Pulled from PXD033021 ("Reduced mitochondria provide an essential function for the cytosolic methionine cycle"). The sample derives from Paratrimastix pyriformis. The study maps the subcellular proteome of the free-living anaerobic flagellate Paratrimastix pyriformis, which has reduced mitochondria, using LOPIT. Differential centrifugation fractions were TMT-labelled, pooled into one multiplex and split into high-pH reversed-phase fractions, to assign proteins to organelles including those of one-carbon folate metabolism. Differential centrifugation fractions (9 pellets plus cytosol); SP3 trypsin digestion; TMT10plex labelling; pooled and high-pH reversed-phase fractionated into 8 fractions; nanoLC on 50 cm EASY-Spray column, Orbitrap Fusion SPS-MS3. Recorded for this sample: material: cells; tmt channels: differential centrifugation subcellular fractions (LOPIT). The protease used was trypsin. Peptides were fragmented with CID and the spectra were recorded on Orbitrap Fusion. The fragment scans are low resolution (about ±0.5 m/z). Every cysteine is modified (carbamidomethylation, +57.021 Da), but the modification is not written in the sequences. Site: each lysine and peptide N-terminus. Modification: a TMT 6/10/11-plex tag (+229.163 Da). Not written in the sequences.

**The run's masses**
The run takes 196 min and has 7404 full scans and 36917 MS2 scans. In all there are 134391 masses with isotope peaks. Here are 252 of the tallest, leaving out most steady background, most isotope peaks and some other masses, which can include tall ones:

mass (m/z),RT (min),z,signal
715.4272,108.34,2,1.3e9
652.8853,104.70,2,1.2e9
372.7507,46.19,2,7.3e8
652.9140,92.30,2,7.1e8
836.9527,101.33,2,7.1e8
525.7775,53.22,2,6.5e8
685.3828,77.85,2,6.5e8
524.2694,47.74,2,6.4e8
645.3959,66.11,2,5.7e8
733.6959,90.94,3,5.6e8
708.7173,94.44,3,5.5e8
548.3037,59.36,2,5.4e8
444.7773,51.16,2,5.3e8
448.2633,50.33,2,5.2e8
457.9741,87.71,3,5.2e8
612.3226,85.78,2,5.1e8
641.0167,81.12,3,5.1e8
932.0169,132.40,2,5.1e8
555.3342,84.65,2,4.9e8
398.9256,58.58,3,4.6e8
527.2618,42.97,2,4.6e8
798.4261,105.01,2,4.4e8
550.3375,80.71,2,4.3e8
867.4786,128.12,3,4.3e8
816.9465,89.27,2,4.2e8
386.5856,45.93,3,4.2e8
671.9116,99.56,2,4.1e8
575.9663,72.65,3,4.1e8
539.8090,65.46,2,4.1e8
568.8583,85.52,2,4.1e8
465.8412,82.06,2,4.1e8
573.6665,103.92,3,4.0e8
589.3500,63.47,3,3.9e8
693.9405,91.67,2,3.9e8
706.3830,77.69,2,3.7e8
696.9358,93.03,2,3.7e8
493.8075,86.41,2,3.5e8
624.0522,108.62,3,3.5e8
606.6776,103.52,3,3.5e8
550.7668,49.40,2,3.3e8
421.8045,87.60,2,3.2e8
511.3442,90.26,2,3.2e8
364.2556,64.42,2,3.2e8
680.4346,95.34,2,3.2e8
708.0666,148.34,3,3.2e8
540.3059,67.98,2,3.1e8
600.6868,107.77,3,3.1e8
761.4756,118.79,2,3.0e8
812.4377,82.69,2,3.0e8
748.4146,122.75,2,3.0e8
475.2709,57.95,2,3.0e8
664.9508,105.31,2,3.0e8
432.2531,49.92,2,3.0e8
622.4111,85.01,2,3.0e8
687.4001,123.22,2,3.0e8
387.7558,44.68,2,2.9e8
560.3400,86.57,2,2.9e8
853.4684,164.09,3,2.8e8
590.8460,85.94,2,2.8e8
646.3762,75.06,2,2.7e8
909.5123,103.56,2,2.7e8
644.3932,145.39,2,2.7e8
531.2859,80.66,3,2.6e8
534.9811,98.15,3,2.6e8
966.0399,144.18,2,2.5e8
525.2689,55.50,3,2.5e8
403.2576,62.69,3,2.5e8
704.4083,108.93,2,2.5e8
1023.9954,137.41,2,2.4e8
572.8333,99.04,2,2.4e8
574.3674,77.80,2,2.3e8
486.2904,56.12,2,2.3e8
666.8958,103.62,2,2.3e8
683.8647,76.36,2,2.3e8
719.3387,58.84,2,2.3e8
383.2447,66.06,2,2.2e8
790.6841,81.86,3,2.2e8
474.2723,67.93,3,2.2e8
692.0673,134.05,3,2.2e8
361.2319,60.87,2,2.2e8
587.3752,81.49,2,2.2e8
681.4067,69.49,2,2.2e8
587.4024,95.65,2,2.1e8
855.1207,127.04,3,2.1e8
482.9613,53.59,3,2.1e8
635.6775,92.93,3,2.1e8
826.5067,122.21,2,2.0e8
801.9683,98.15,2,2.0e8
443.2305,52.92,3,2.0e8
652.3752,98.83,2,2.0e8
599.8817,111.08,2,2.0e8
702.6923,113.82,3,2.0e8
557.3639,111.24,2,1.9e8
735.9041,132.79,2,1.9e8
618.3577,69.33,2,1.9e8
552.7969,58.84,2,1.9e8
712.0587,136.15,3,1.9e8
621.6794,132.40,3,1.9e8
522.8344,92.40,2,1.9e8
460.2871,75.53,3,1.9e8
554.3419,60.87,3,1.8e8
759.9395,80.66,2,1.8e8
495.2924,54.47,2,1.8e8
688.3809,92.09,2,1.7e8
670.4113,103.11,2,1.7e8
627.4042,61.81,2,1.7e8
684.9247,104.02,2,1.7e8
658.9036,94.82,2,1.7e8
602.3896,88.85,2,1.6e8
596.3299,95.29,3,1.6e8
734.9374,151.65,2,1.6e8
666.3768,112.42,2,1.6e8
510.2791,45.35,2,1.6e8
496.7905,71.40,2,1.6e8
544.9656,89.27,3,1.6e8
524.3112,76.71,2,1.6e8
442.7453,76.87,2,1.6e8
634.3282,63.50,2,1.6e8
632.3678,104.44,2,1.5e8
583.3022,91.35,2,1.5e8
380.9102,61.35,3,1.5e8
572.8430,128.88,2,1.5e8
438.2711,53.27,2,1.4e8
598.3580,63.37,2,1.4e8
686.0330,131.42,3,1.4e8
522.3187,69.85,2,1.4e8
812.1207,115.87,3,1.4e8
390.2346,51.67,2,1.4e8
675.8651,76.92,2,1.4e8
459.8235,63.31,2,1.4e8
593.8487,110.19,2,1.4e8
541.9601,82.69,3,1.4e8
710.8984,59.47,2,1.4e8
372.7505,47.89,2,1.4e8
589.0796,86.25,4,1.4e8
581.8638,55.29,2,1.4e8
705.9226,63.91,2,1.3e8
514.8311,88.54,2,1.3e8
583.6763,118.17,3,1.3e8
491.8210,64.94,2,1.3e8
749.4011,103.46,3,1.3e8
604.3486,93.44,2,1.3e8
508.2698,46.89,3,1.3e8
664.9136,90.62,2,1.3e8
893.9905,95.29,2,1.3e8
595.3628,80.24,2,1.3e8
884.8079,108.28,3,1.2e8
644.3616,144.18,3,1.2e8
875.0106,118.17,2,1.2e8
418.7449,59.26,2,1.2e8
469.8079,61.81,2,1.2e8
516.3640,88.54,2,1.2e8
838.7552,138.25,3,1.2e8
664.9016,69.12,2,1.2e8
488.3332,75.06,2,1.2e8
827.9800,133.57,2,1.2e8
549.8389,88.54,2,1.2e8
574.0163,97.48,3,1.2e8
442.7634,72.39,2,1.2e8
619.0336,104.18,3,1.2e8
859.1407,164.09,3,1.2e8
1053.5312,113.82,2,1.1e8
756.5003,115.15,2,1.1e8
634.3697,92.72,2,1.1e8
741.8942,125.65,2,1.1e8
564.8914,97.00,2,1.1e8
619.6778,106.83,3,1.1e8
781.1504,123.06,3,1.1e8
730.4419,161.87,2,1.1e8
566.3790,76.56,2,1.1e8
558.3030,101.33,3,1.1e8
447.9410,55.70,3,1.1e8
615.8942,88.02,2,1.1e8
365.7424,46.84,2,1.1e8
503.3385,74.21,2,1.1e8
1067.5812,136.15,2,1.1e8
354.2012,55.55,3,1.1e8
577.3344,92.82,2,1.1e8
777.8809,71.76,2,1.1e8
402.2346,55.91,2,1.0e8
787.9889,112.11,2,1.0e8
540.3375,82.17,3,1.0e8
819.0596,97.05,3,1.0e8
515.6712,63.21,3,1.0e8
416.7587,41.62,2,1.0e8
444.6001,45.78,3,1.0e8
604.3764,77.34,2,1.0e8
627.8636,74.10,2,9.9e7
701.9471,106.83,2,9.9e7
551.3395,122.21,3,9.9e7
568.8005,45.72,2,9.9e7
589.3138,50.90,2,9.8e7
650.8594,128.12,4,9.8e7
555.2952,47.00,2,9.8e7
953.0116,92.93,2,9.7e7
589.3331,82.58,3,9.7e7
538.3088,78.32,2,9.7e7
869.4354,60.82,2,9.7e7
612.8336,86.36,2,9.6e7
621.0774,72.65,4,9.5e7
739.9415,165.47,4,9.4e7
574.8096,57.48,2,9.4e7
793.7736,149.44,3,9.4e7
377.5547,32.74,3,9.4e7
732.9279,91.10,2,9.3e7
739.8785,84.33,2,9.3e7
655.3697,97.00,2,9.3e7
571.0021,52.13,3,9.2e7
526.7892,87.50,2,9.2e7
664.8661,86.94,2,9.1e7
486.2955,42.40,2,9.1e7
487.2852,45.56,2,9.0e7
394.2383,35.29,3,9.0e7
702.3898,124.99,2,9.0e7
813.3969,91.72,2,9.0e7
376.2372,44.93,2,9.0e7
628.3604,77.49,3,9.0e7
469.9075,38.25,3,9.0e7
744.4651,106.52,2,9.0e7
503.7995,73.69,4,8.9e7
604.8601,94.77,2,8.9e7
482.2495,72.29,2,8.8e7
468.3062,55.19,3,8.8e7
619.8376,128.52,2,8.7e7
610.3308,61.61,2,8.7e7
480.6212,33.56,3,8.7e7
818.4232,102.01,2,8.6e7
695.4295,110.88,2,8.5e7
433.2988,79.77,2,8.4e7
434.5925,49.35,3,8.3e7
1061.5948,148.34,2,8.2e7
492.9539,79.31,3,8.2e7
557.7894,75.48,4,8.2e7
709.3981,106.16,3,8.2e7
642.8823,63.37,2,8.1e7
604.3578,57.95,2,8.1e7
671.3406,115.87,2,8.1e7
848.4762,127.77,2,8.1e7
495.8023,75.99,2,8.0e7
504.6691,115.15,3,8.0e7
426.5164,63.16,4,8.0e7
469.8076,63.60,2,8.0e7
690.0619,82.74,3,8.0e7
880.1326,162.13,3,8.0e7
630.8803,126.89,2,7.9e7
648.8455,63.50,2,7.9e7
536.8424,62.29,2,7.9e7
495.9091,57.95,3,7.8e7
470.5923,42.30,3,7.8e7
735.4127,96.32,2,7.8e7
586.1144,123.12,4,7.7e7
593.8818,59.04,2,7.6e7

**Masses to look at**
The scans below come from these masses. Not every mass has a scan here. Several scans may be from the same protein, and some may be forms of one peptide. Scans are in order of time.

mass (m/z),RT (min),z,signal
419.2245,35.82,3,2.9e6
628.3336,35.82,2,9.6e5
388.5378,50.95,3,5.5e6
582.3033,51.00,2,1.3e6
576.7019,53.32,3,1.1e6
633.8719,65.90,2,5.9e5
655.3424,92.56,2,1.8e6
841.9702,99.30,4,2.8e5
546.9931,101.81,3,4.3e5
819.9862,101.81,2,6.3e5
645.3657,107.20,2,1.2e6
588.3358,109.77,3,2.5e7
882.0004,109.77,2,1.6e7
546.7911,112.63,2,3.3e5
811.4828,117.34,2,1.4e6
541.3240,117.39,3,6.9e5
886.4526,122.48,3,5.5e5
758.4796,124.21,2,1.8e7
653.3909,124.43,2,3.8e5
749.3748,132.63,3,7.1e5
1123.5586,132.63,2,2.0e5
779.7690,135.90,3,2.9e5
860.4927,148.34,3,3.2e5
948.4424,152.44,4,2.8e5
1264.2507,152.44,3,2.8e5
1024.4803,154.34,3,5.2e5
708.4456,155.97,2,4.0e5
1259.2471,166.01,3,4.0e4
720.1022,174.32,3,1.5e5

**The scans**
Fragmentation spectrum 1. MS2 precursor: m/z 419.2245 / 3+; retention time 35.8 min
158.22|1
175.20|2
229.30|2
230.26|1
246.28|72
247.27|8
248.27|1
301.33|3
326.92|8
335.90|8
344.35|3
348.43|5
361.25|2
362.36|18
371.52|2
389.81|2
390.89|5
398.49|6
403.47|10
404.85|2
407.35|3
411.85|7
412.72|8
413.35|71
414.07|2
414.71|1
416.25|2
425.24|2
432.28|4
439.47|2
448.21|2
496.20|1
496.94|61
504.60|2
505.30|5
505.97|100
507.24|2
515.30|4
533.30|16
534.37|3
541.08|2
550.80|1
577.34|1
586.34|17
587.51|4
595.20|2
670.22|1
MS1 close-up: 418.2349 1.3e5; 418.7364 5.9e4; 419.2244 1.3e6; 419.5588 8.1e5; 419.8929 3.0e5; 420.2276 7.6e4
Peaks accounted for: 246.28: y2, 432.28: y4, 533.30: y5, 335.90: y6^2, 301.33: b1, 515.30: b3, 586.34: b4, 412.72: b6^2, 448.21: b7^2, 505.97: b8^2, 496.94: b8-H2O^2, 362.36: b5^2 or y7-H2O^2, 534.37: y5+i, 587.51: b4+i
ID: ADVAHTADAR - almost certain
Protein: Acid phosphatase (PAPYR_5979, A0ABQ8UIP0)

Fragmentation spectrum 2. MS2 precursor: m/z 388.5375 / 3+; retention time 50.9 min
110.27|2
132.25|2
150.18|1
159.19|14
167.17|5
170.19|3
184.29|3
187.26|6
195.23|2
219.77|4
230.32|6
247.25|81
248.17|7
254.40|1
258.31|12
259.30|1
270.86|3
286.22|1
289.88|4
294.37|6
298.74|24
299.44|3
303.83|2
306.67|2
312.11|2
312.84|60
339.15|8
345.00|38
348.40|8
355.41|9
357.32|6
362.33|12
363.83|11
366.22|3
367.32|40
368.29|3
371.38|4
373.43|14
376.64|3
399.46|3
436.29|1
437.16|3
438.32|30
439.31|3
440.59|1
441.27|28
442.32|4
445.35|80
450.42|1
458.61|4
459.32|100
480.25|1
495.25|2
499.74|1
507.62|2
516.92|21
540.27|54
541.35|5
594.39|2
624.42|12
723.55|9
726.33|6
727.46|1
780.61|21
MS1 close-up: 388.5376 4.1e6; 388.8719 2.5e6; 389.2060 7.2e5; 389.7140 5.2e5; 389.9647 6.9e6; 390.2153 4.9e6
Peaks accounted for: 247.25: y2, 441.27: y4, 540.27: y5, 270.86: y5^2, 726.33: y6, 363.83: y6^2, 399.46: y7^2, 367.32: b1, 438.32: b2, 219.77: b2^2, 624.42: b3, 312.84: b3^2, 723.55: b4, 362.33: b4^2, 780.61: b5, 459.32: b6^2, 366.22: y3-H2O, 339.15: b7^3 or a1, 110.27: imm(H), 159.19: imm(W), 368.29: b1+i, 439.31: b2+i, 442.32: y4+i, 541.35: y5+i, 727.46: y6+i
ID: HAWVGHPM - almost certain
Protein: Thiol-disulfide oxidoreductase ResA (PAPYR_6216, A0ABQ8UIR7)

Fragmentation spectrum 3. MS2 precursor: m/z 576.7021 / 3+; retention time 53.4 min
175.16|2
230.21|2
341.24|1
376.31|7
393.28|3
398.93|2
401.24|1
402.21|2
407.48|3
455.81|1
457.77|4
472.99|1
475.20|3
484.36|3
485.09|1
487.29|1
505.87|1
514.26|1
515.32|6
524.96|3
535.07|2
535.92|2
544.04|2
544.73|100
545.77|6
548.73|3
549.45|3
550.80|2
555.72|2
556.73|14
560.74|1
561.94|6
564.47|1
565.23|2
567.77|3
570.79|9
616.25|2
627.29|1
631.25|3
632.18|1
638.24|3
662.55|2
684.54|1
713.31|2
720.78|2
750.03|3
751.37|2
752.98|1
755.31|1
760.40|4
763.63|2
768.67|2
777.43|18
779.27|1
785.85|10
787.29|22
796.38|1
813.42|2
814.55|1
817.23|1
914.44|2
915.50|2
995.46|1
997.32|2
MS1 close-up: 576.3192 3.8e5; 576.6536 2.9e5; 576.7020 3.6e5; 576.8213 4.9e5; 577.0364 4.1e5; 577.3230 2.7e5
Peaks accounted for: -
ID: none found

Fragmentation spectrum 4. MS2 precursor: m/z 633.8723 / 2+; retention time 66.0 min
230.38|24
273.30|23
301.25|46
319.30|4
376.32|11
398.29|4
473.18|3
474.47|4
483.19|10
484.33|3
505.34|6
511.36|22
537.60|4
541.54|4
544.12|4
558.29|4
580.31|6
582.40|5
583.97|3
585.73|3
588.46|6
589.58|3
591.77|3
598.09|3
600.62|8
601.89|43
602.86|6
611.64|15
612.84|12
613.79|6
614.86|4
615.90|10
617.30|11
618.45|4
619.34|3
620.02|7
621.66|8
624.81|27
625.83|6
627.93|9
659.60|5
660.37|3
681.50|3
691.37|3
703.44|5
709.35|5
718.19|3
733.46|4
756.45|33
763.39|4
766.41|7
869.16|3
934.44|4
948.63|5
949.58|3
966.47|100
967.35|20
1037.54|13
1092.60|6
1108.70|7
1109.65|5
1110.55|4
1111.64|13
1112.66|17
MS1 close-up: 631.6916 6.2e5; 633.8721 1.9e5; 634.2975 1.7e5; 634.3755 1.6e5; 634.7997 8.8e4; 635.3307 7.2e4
Peaks accounted for: 558.29: y6, 756.45: y8, 966.47: y10, 301.25: b1, 398.29: b2, 511.36: b3, 766.41: b6, 1092.60: b10, 948.63: y10-H2O, 691.37: b5-H2O, 273.30: a1, 681.50: a5, 483.19: y5-H2O or a3, 624.81: p-H2O^2, 967.35: y10+i
ID: APLPTGPAASR - almost certain
Protein: DNA-dependent protein kinase catalytic subunit (PAPYR_1873, A0ABQ8UT79)

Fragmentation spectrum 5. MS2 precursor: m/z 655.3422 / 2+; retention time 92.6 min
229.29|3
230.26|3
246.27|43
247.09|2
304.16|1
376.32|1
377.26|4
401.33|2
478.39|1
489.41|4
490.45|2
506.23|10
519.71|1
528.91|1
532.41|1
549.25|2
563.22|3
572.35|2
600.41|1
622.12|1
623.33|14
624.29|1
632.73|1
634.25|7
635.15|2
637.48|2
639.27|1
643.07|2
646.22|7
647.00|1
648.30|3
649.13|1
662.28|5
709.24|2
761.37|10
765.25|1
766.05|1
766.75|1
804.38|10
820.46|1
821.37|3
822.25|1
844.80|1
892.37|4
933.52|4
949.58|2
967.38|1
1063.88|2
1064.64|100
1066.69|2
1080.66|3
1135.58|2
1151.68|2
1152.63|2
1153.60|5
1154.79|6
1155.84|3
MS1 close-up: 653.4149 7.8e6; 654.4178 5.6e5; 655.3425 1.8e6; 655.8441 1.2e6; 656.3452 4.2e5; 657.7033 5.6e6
Peaks accounted for: 246.27: y2, 648.30: y6, 804.38: y8, 933.52: y9, 377.26: b1, 506.23: b2, 563.22: b3, 662.28: b4, 761.37: b5, 892.37: b6, 1064.64: b8, 1135.58: b9, 229.29: y2-NH3, 634.25: a4, 646.22: p-H2O^2, 649.13: y6+i
ID: FEGVVMGDAR - almost certain
Protein: RRM domain-containing protein (PAPYR_166, A0ABQ8V1I8)

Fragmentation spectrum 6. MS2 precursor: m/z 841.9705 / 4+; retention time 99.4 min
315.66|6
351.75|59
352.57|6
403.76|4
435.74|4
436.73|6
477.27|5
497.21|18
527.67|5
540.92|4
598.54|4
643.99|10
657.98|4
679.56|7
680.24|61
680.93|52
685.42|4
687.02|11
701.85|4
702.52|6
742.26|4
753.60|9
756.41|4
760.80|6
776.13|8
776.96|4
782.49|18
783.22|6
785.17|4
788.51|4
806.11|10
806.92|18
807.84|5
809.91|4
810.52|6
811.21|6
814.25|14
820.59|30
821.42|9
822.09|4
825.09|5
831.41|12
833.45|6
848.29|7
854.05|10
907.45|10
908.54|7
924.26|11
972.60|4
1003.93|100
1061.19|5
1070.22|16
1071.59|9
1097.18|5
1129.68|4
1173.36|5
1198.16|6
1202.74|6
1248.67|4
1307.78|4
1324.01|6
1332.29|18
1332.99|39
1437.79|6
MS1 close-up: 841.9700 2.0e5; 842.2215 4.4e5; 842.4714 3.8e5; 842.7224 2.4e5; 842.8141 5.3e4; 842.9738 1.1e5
Peaks accounted for: 497.21: y5, 403.76: y8^2, 907.45: y9, 1307.78: y13, 776.13: y15^2, 1003.93: y17^2, 1061.19: y18^2, 1332.29: y24^2, 702.52: b2, 351.75: b2^2, 435.74: b4^2, 680.24: b9^2, 687.02: b13^3, 1129.68: b15^2, 753.60: b15^3, 854.05: b18^3, 788.51: y8-H2O, 685.42: b2-NH3, 782.49: b3-NH3 or b16^3, 908.54: y9+i
ID: KDPATTTADPKDEAESITPIVPGAPR - almost certain
Protein: Uncharacterized protein (PAPYR_1803, A0ABQ8URB5)

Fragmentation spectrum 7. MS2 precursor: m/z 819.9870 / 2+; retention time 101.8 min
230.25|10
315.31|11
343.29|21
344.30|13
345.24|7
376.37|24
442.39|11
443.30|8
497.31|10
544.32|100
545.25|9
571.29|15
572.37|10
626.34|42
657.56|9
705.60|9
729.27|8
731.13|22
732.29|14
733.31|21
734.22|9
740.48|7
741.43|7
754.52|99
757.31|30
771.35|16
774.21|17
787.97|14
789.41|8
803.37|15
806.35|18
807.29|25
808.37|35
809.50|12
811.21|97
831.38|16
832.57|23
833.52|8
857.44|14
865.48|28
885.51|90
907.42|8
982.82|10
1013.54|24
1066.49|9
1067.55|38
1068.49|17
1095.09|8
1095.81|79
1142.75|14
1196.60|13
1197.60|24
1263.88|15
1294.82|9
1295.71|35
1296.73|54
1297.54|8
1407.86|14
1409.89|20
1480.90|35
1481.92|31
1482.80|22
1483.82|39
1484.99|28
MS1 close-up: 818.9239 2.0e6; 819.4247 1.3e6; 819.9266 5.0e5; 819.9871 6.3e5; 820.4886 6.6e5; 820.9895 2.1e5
Peaks accounted for: 376.37: y1, 544.32: y3, 657.56: y4, 754.52: y5, 1013.54: y7, 1142.75: y8, 497.31: b3, 626.34: b4, 757.31: b5, 885.51: b6, 865.48: y6-NH3, 740.48: b5-NH3, 729.27: a5, 857.44: a6, 811.21: p-H2O^2, 545.25: y3+i
ID: GPIEMQPLPAK - almost certain
Protein: Uncharacterized protein (PAPYR_1803, A0ABQ8URB5)

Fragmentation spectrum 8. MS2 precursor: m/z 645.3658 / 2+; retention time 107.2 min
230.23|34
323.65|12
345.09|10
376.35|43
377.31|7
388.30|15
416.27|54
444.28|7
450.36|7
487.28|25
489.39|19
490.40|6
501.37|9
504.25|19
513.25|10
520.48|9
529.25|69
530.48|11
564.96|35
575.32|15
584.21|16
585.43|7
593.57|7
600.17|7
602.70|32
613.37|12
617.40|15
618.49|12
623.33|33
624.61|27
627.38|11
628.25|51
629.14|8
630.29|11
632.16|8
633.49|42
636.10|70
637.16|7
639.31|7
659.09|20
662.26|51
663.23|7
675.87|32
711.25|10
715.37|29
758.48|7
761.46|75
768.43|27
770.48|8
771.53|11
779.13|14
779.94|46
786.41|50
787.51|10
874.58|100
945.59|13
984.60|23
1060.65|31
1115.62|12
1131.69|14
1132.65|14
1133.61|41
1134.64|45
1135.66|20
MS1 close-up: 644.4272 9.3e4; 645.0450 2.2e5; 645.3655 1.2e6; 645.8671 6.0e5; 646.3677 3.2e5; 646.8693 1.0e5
Peaks accounted for: 504.25: y4, 575.32: y5, 662.26: y6, 761.46: y7, 874.58: y8, 416.27: b1, 529.25: b2, 628.25: b3, 715.37: b4, 786.41: b5, 984.60: b7, 1115.62: b8, 487.28: y4-NH3, 768.43: b5-H2O, 388.30: a1, 501.37: a2, 600.17: a3, 758.48: a5, 636.10: p-H2O^2, 629.14: b3+i, 663.23: y6+i, 787.51: b5+i
ID: WLVSAPTMR - almost certain
Protein: Appr-1-p processing protein (PAPYR_5626, A0ABQ8UHE7)

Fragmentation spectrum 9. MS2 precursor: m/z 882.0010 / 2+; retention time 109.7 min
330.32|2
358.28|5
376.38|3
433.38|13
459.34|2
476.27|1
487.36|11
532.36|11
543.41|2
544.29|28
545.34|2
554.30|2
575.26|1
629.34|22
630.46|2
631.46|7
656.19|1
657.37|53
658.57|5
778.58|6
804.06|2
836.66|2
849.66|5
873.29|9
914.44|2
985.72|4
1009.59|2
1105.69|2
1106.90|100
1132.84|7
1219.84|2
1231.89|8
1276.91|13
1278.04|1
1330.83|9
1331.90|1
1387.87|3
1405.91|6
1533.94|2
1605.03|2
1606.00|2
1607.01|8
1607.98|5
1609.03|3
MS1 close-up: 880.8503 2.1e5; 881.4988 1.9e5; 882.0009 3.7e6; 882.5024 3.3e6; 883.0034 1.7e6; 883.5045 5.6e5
Peaks accounted for: 376.38: y1, 433.38: y2, 532.36: y3, 631.46: y4, 778.58: y5, 849.66: y6, 1106.90: y8, 1276.91: y10, 1405.91: y11, 487.36: b2, 544.29: b3, 657.37: b4, 914.44: b6, 985.72: b7, 1132.84: b8, 1231.89: b9, 1330.83: b10, 330.32: a1, 459.34: a2, 629.34: a4, 873.29: p-H2O^2, 545.34: b3+i, 658.57: b4+i, 1278.04: y10+i, 1331.90: b10+i
ID: QEGIPCAFVVGK - almost certain
Protein: Thiol-disulfide oxidoreductase ResA (PAPYR_6216, A0ABQ8UIR7)

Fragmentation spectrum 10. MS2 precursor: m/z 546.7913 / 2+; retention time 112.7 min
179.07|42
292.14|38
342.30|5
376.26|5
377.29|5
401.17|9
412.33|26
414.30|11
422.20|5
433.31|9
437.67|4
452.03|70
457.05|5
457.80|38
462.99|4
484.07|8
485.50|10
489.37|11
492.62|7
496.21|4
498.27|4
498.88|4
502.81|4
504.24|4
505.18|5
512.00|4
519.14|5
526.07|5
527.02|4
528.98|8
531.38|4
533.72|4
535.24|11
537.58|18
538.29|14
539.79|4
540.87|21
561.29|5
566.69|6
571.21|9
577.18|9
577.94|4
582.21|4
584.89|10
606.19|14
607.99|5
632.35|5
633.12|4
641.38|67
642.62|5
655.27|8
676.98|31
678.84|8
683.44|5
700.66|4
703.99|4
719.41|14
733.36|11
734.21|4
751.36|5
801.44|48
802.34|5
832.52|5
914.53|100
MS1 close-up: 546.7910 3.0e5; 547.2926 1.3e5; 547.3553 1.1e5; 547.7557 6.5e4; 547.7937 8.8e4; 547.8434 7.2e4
Peaks accounted for: 179.07: y1, 292.14: y2, 452.03: y3, 414.30: b2, 485.50: b3, 641.38: b5, 801.44: b6, 914.53: b7, 537.58: p-H2O^2, 802.34: b6+i
ID: ALAGVCIC - highly likely
Protein: BRCT domain-containing protein (PAPYR_8442, A0ABQ8UEP4)

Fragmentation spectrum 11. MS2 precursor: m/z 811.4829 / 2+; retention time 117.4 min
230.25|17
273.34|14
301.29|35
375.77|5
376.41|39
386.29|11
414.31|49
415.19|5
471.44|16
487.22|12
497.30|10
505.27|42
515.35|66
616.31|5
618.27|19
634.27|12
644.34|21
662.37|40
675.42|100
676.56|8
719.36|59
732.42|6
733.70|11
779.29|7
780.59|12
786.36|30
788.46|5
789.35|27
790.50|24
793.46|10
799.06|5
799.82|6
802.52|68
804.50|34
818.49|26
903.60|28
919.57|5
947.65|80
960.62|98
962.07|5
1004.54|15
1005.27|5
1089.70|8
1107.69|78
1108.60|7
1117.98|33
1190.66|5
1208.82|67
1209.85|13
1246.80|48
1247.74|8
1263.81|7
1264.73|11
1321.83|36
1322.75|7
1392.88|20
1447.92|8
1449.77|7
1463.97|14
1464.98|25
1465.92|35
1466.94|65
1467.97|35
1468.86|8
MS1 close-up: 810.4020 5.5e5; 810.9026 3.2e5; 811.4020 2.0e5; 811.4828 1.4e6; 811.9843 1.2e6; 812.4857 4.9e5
Peaks accounted for: 376.41: y1, 505.27: y2, 618.27: y3, 675.42: y4, 804.50: y5, 903.60: y6, 960.62: y7, 1107.69: y8, 1208.82: y9, 1321.83: y10, 301.29: b1, 414.31: b2, 515.35: b3, 662.37: b4, 719.36: b5, 818.49: b6, 947.65: b7, 1004.54: b8, 1246.80: b10, 1190.66: y9-H2O, 497.30: b3-H2O, 644.34: b4-H2O, 273.34: a1, 386.29: a2, 919.57: a7, 487.22: a3 or y2-H2O, 1089.70: y8-H2O or a9, 802.52: p-H2O^2, 415.19: b2+i, 676.56: y4+i, 1108.60: y8+i, 1209.85: y9+i, 1247.74: b10+i, 1322.75: y10+i
ID: ALTFGVEGIEK - almost certain
Protein: RRM domain-containing protein (PAPYR_166, A0ABQ8V1I8)

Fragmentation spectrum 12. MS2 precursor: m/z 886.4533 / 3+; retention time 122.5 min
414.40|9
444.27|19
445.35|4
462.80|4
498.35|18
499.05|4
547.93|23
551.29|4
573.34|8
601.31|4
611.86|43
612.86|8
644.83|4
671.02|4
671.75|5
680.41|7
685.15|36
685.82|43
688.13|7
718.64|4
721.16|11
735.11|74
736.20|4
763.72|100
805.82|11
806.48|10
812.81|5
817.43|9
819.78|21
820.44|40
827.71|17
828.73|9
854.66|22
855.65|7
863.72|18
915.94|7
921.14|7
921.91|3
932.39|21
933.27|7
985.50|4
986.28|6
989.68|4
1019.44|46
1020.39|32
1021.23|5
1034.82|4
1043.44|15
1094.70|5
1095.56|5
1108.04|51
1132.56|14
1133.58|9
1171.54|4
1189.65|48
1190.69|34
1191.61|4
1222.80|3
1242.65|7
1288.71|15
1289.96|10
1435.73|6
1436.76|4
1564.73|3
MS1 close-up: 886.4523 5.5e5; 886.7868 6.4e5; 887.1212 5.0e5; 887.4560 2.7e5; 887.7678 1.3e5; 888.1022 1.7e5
Peaks accounted for: 444.27: y4, 573.34: y5, 817.43: y7, 932.39: y8, 1019.44: y9, 1132.56: y10, 1189.65: y11, 1288.71: y12, 644.83: y12^2, 1435.73: y13, 718.64: y13^2, 915.94: y17^2, 989.68: y18^2, 551.29: b3, 680.41: b4, 462.80: b6^2, 498.35: b7^2, 1094.70: b8, 547.93: b8^2, 1222.80: b9, 611.86: b9^2, 685.82: b10^2, 735.11: b11^2, 763.72: b12^2, 820.44: b13^2, 863.72: b14^2, 921.14: b15^2, 985.50: b16^2, 1043.44: b17^2, 1108.04: b18^2, 1171.54: y11-H2O, 854.66: b14-H2O^2, 414.40: b2 or b5^2, 445.35: y4+i, 933.27: y8+i, 1020.39: y9+i, 1133.58: y10+i, 1190.69: y11+i, 1436.76: y13+i
ID: LAHEFPAVQFVGISDEDEPTAR - almost certain
Protein: Thiol-disulfide oxidoreductase ResA (PAPYR_6216, A0ABQ8UIR7)

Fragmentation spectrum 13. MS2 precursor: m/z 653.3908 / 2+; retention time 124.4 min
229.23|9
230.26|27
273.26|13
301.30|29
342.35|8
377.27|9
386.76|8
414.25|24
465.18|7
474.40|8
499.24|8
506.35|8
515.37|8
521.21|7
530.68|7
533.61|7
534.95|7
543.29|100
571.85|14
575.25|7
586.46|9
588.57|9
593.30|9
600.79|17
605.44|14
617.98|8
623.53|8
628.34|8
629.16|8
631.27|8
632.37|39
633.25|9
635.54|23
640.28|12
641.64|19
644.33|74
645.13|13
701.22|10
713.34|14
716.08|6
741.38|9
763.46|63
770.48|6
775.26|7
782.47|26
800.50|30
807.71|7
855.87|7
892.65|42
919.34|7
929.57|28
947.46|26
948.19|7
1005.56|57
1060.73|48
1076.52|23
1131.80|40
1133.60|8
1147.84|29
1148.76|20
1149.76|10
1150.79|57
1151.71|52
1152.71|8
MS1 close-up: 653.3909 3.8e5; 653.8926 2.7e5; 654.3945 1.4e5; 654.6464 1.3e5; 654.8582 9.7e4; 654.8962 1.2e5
Peaks accounted for: 506.35: y4, 593.30: y5, 763.46: y7, 892.65: y8, 1005.56: y9, 301.30: b1, 414.25: b2, 543.29: b3, 713.34: b5, 800.50: b6, 947.46: b7, 1060.73: b8, 1131.80: b9, 229.23: y2-NH3, 575.25: y5-H2O, 782.47: b6-H2O, 929.57: b7-H2O, 273.26: a1, 515.37: a3, 628.34: a4, 644.33: p-H2O^2
ID: ALELGSFLAR - almost certain
Protein: DNA-dependent protein kinase catalytic subunit (PAPYR_1873, A0ABQ8UT79)

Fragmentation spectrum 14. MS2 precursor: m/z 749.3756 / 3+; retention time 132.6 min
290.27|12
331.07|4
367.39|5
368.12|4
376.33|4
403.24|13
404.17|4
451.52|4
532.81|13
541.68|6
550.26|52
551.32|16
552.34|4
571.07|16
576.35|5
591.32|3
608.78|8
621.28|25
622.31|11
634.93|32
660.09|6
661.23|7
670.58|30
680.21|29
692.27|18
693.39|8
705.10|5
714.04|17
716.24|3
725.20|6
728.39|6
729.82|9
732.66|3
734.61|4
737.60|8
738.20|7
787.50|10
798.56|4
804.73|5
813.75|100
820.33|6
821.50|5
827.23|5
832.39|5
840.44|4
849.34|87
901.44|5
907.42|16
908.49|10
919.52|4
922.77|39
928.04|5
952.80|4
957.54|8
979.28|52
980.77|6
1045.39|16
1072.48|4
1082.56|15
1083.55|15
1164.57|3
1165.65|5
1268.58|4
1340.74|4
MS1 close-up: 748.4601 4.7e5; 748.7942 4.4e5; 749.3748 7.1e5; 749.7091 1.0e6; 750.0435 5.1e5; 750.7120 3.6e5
Peaks accounted for: 290.27: y2, 403.24: y3, 550.26: y4, 621.28: y5, 692.27: y6, 820.33: y7, 907.42: y8, 1164.57: y10, 331.07: b1, 832.39: b5, 919.52: b6, 1082.56: b7, 1268.58: b8, 634.93: b8^2, 670.58: b9^2, 714.04: b10^2, 813.75: b12^2, 849.34: b13^2, 922.77: b14^2, 979.28: b15^2, 404.17: y3+i, 551.32: y4+i, 622.31: y5+i, 693.39: y6+i, 908.49: y8+i
ID: TPEFQSYWASQAAFIDR - almost certain
Protein: Acid phosphatase (PAPYR_5979, A0ABQ8UIP0)

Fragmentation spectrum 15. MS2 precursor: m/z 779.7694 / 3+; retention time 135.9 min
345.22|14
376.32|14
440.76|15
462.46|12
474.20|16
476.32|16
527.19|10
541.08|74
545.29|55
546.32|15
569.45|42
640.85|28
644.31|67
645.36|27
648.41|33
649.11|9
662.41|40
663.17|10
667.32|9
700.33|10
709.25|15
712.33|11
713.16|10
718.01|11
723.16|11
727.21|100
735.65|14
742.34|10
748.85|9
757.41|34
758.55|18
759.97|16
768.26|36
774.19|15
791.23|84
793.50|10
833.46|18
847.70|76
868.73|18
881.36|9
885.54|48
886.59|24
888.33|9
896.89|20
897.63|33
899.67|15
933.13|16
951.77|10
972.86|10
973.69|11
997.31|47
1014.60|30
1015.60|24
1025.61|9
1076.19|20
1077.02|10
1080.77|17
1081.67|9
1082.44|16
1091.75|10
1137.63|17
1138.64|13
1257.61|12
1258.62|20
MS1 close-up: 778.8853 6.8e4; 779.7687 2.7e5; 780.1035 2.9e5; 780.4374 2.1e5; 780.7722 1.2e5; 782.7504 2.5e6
Peaks accounted for: 345.22: y3, 474.20: y4, 545.29: y5, 644.31: y6, 757.41: y7, 885.54: y8, 1014.60: y9, 1257.61: y11, 440.76: b7^2, 476.32: b8^2, 1080.77: b9, 541.08: b9^2, 1137.63: b10, 569.45: b10^2, 662.41: b11^2, 727.21: b12^2, 791.23: b13^2, 847.70: b14^2, 997.31: b17^2, 718.01: b12-H2O^2, 546.32: y5+i, 645.36: y6+i, 758.55: y7+i, 886.59: y8+i, 1015.60: y9+i, 1081.67: b9+i, 1138.64: b10+i
ID: RPLAGVGAEGWEQLVAEVAR - almost certain
Protein: Uncharacterized protein (PAPYR_8600, A0ABQ8UAA4)

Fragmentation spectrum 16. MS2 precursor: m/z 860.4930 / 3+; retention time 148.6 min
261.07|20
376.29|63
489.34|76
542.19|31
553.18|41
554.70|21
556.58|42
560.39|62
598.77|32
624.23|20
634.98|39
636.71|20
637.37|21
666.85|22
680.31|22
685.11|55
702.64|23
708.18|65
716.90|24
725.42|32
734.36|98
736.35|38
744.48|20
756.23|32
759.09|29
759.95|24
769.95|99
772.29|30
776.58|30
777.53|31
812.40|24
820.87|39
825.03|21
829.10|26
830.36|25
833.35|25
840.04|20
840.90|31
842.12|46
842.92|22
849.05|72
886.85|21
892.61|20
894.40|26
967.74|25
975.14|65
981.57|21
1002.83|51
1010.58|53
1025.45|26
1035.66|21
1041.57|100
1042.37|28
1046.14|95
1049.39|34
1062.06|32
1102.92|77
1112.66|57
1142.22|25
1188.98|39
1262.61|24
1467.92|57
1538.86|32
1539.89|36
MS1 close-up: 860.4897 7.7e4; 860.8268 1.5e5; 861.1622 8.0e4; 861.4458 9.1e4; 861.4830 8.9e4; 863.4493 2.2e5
Peaks accounted for: 376.29: y1, 489.34: y2, 560.39: y3, 744.48: y5, 1041.57: y8, 1112.66: y9, 634.98: y11^2, 685.11: b12^2, 1467.92: b13, 734.36: b13^2, 1538.86: b14, 769.95: b14^2, 975.14: b18^2, 1010.58: b19^2, 1102.92: b21^2, 725.42: b13-H2O^2, 1046.14: y19^2 or b20^2, 1539.89: b14+i
ID: MGAPVAQQALDGVAPEALAALK - highly likely
Protein: DNA-dependent protein kinase catalytic subunit (PAPYR_1873, A0ABQ8UT79)

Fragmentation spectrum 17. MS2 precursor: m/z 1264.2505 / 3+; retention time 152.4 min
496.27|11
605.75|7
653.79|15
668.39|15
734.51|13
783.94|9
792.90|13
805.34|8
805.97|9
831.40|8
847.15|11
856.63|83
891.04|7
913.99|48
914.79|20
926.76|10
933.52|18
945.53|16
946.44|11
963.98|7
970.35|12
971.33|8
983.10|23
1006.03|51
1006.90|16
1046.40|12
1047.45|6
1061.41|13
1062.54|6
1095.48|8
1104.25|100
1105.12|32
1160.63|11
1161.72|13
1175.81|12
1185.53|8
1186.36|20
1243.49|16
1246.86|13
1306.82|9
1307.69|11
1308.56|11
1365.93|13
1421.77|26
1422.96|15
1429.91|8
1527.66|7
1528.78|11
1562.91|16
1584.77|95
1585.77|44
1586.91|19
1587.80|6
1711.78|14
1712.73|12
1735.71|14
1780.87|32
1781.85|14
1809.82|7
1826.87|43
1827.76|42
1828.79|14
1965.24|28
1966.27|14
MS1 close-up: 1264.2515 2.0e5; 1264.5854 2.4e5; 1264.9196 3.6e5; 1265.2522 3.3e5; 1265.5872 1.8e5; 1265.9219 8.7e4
Peaks accounted for: 668.39: y5, 831.40: y6, 945.53: y7, 1160.63: y9, 1307.69: y10, 1527.66: y12, 1711.78: y14, 856.63: y14^2, 1826.87: y15, 913.99: y15^2, 970.35: y16^2, 1006.03: y17^2, 1104.25: y19^2, 1185.53: y20^2, 1243.49: y21^2, 1365.93: y23^2, 1429.91: y25^2, 734.51: b4, 805.34: b5, 933.52: b6, 1306.82: b10, 1421.77: b11, 1584.77: b12, 792.90: b12^2, 1780.87: b14, 891.04: b14^2, 926.76: b15^2, 983.10: b16^2, 1735.71: b29^2, 1809.82: y15-NH3, 946.44: y7+i, 1422.96: b11+i, 1585.77: b12+i, 1712.73: y14+i, 1781.85: b14+i, 1827.76: y15+i
ID: EFVEAQGANMDYPVAIDPSGYM[+15.9949]NTNYFQAFR - almost certain
Protein: Thiol-disulfide oxidoreductase ResA (PAPYR_6216, A0ABQ8UIR7)

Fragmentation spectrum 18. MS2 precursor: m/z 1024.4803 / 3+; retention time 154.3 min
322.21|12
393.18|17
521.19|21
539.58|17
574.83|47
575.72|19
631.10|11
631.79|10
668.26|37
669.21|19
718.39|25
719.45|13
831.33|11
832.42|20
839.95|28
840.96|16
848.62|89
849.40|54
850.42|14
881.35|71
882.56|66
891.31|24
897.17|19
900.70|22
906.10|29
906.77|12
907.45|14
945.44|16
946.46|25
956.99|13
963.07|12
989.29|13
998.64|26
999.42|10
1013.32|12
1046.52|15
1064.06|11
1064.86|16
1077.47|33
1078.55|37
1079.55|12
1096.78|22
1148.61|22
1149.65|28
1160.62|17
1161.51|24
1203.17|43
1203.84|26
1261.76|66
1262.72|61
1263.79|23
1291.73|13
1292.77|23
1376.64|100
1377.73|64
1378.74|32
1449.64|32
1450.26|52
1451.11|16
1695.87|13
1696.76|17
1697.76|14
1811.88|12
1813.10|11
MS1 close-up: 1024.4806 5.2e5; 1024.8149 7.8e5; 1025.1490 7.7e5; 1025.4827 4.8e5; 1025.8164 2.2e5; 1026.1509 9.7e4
Relative to scan 17, the neutral mass is about 719.31 Da lighter. The peaks in common include that scan's y5, y6, y7 and y9.
Peaks accounted for: 322.21: y2, 393.18: y3, 521.19: y4, 668.26: y5, 831.33: y6, 945.44: y7, 1046.52: y8, 1160.62: y9, 1695.87: y14, 848.62: y14^2, 906.10: y15^2, 718.39: b5, 881.35: b6, 1077.47: b8, 1148.61: b9, 574.83: b9^2, 1261.76: b10, 1376.64: b11, 891.31: b15^2, 1013.32: b17^2, 1064.06: b18^2, 1449.64: b24^2, 1291.73: y22-H2O^2 or y10, 669.21: y5+i, 719.45: b5+i, 1262.72: b10+i, 1377.73: b11+i
ID: GANMDYPVAIDPSGYMNTNYFQAFR - almost certain
Protein: Thiol-disulfide oxidoreductase ResA (PAPYR_6216, A0ABQ8UIR7)

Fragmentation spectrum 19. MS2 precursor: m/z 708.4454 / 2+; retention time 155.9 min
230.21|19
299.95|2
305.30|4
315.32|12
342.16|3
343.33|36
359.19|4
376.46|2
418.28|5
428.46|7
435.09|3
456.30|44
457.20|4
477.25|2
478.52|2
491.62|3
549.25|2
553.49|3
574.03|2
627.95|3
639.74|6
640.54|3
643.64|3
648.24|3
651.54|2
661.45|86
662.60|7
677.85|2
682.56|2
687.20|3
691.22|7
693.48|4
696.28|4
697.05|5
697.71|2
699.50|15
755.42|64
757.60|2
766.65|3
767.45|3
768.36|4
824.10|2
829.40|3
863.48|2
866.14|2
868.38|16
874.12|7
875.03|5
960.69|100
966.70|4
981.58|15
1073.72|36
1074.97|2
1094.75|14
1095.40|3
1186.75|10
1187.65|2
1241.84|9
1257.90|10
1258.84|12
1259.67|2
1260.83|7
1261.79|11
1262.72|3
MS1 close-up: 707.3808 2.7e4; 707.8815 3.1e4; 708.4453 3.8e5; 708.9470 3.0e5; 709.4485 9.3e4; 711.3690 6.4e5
Peaks accounted for: 661.45: y5, 863.48: y7, 960.69: y8, 1073.72: y9, 343.33: b1, 456.30: b2, 553.49: b3, 755.42: b5, 868.38: b6, 981.58: b7, 1094.75: b8, 1241.84: b9, 418.28: y3-NH3, 315.32: a1, 428.46: a2, 699.50: p-H2O^2, 457.20: b2+i, 662.60: y5+i
ID: LLPSDLLLFR - almost certain
Protein: P-loop nucleoside triphosphate hydrolase superfamily protein (PAPYR_2633, A0ABQ8UPS1)

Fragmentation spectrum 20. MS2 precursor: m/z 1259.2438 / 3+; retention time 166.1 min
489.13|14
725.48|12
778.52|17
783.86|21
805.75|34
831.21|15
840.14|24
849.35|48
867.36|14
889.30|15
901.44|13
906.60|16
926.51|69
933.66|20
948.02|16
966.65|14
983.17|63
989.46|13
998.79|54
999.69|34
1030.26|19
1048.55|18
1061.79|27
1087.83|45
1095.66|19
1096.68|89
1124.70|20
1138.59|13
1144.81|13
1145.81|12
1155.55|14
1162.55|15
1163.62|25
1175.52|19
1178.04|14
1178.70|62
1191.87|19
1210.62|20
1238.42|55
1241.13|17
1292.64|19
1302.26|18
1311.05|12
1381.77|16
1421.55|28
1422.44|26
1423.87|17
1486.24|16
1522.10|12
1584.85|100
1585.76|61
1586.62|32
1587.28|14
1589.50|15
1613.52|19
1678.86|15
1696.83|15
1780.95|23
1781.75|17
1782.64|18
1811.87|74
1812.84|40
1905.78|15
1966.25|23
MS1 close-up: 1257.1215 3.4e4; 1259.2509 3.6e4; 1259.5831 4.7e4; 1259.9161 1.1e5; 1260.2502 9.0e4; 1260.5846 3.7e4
Compared with scan 17, this peptide measures about 15.02 Da lighter. Recurring here: that scan's b5, b6, b12, b14, b15^2 and b16^2. Moved by the same mass, divided by the ion's charge: scan 17's y10 to 1292.64, y14 to 1696.83, y14^2 to 849.35, y15 to 1811.87, y15^2 to 906.60.
Peaks accounted for: 1292.64: y10, 1696.83: y14, 849.35: y14^2, 1811.87: y15, 906.60: y15^2, 998.79: y17^2, 1096.68: y19^2, 1178.04: y20^2, 1486.24: y26^2, 1522.10: y27^2, 805.75: b5, 933.66: b6, 1061.79: b8, 1175.52: b9, 1584.85: b12, 1780.95: b14, 926.51: b15^2, 983.17: b16^2, 1678.86: y14-H2O, 1087.83: y19-H2O^2, 1585.76: b12+i, 1812.84: y15+i
ID: EFVEAQGANMDYPVAIDPSGYMNTN[+0.9840]YFQAFR - about even; or EFVEAQGANMDYPVAIDPSGYMN[+0.9840]TNYFQAFR - less likely; or EFVEAQGANMDYPVAIDPSGYMNTNYFQ[+0.9840]AFR - less likely
Same sequence; the site is what is uncertain.
Protein: Thiol-disulfide oxidoreductase ResA (PAPYR_6216, A0ABQ8UIR7)

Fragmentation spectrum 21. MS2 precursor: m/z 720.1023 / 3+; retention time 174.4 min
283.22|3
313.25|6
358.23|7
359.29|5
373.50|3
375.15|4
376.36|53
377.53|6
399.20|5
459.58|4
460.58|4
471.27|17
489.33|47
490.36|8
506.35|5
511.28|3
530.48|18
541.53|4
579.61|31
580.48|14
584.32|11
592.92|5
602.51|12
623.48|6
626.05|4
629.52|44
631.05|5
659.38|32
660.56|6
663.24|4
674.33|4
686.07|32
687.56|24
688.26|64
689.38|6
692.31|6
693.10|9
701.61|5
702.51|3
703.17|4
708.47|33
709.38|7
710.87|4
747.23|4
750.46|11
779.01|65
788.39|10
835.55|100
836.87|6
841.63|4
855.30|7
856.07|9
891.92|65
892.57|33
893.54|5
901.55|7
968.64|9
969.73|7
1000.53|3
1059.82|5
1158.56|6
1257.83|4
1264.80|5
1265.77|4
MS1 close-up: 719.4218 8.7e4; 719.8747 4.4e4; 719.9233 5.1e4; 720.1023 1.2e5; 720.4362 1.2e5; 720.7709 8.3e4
Peaks accounted for: 376.36: y1, 489.33: y2, 602.51: y3, 659.38: y4, 788.39: y5, 901.55: y6, 1000.53: y7, 511.28: b3, 674.33: b4, 530.48: b9^2, 1158.56: b10, 579.61: b10^2, 1257.83: b11, 629.52: b11^2, 686.07: b12^2, 750.46: b13^2, 779.01: b14^2, 835.55: b15^2, 891.92: b16^2, 358.23: y1-H2O, 471.27: y2-H2O, 584.32: y3-H2O, 377.53: y1+i, 490.36: y2+i, 660.56: y4+i
ID: LPAYADGAAVVLEGLLK - almost certain
Protein: Protein kinase domain-containing protein (PAPYR_2732, A0ABQ8URD9)

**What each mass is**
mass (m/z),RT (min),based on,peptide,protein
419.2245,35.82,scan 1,ADVAHTADAR,Acid phosphatase (A0ABQ8UIP0)
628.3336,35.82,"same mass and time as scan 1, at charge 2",ADVAHTADAR,Acid phosphatase (A0ABQ8UIP0)
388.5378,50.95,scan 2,HAWVGHPM,Thiol-disulfide oxidoreductase ResA (A0ABQ8UIR7)
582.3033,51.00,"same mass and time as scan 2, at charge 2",HAWVGHPM,Thiol-disulfide oxidoreductase ResA (A0ABQ8UIR7)
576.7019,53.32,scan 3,unlabelled,-
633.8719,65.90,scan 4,APLPTGPAASR,DNA-dependent protein kinase catalytic subunit (A0ABQ8UT79)
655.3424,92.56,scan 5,FEGVVMGDAR,RRM domain-containing protein (A0ABQ8V1I8)
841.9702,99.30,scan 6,KDPATTTADPKDEAESITPIVPGAPR,Uncharacterized protein (A0ABQ8URB5)
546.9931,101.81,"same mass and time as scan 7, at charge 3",GPIEMQPLPAK,Uncharacterized protein (A0ABQ8URB5)
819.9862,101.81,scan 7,GPIEMQPLPAK,Uncharacterized protein (A0ABQ8URB5)
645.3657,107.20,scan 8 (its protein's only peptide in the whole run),WLVSAPTMR,Appr-1-p processing protein (A0ABQ8UHE7) (rests on one peptide)
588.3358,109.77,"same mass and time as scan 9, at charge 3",QEGIPCAFVVGK,Thiol-disulfide oxidoreductase ResA (A0ABQ8UIR7)
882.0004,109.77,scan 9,QEGIPCAFVVGK,Thiol-disulfide oxidoreductase ResA (A0ABQ8UIR7)
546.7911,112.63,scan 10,ALAGVCIC,BRCT domain-containing protein (A0ABQ8UEP4)
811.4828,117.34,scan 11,ALTFGVEGIEK,RRM domain-containing protein (A0ABQ8V1I8)
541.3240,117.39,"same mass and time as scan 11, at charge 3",ALTFGVEGIEK,RRM domain-containing protein (A0ABQ8V1I8)
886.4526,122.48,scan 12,LAHEFPAVQFVGISDEDEPTAR,Thiol-disulfide oxidoreductase ResA (A0ABQ8UIR7)
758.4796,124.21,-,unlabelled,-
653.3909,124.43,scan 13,ALELGSFLAR,DNA-dependent protein kinase catalytic subunit (A0ABQ8UT79)
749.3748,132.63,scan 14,TPEFQSYWASQAAFIDR,Acid phosphatase (A0ABQ8UIP0)
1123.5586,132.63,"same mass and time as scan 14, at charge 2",TPEFQSYWASQAAFIDR,Acid phosphatase (A0ABQ8UIP0)
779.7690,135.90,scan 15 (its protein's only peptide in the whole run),RPLAGVGAEGWEQLVAEVAR,Uncharacterized protein (A0ABQ8UAA4) (rests on one peptide)
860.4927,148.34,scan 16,MGAPVAQQALDGVAPEALAALK,DNA-dependent protein kinase catalytic subunit (A0ABQ8UT79)
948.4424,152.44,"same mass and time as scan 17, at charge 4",EFVEAQGANMDYPVAIDPSGYM[+15.9949]NTNYFQAFR,Thiol-disulfide oxidoreductase ResA (A0ABQ8UIR7)
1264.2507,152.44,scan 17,EFVEAQGANMDYPVAIDPSGYM[+15.9949]NTNYFQAFR,Thiol-disulfide oxidoreductase ResA (A0ABQ8UIR7)
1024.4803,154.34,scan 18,GANMDYPVAIDPSGYMNTNYFQAFR,Thiol-disulfide oxidoreductase ResA (A0ABQ8UIR7)
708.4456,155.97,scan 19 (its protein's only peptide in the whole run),LLPSDLLLFR,P-loop nucleoside triphosphate hydrolase superfamily protein (A0ABQ8UPS1) (rests on one peptide)
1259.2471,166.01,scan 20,EFVEAQGANMDYPVAIDPSGYMNTN[+0.9840]YFQAFR (site uncertain),Thiol-disulfide oxidoreductase ResA (A0ABQ8UIR7)
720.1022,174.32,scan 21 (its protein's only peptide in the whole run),LPAYADGAAVVLEGLLK,Protein kinase domain-containing protein (A0ABQ8URD9) (rests on one peptide)

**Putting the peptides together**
- Scans 1 and 14: 2 peptides of Acid phosphatase (PAPYR_5979, A0ABQ8UIP0). These scans cover residues 158-174 and 255-264 of its 428 residues.
- Scans 2, 9, 12, 17, 18 and 20: 5 peptides of Thiol-disulfide oxidoreductase ResA (PAPYR_6216, A0ABQ8UIR7). These scans cover residues 170-234 and 238-245 of its 877 residues.
- Scans 4, 13 and 16: 3 peptides of DNA-dependent protein kinase catalytic subunit (PAPYR_1873, A0ABQ8UT79). These scans cover residues 232-253, 706-716 and 2168-2177 of its 2878 residues.
- Scans 5 and 11: 2 peptides of RRM domain-containing protein (PAPYR_166, A0ABQ8V1I8). These scans cover residues 604-613 and 657-667 of its 1130 residues.
- Scans 6 and 7: 2 peptides of Uncharacterized protein (PAPYR_1803, A0ABQ8URB5). These scans cover residues 1357-1393 of its 1780 residues.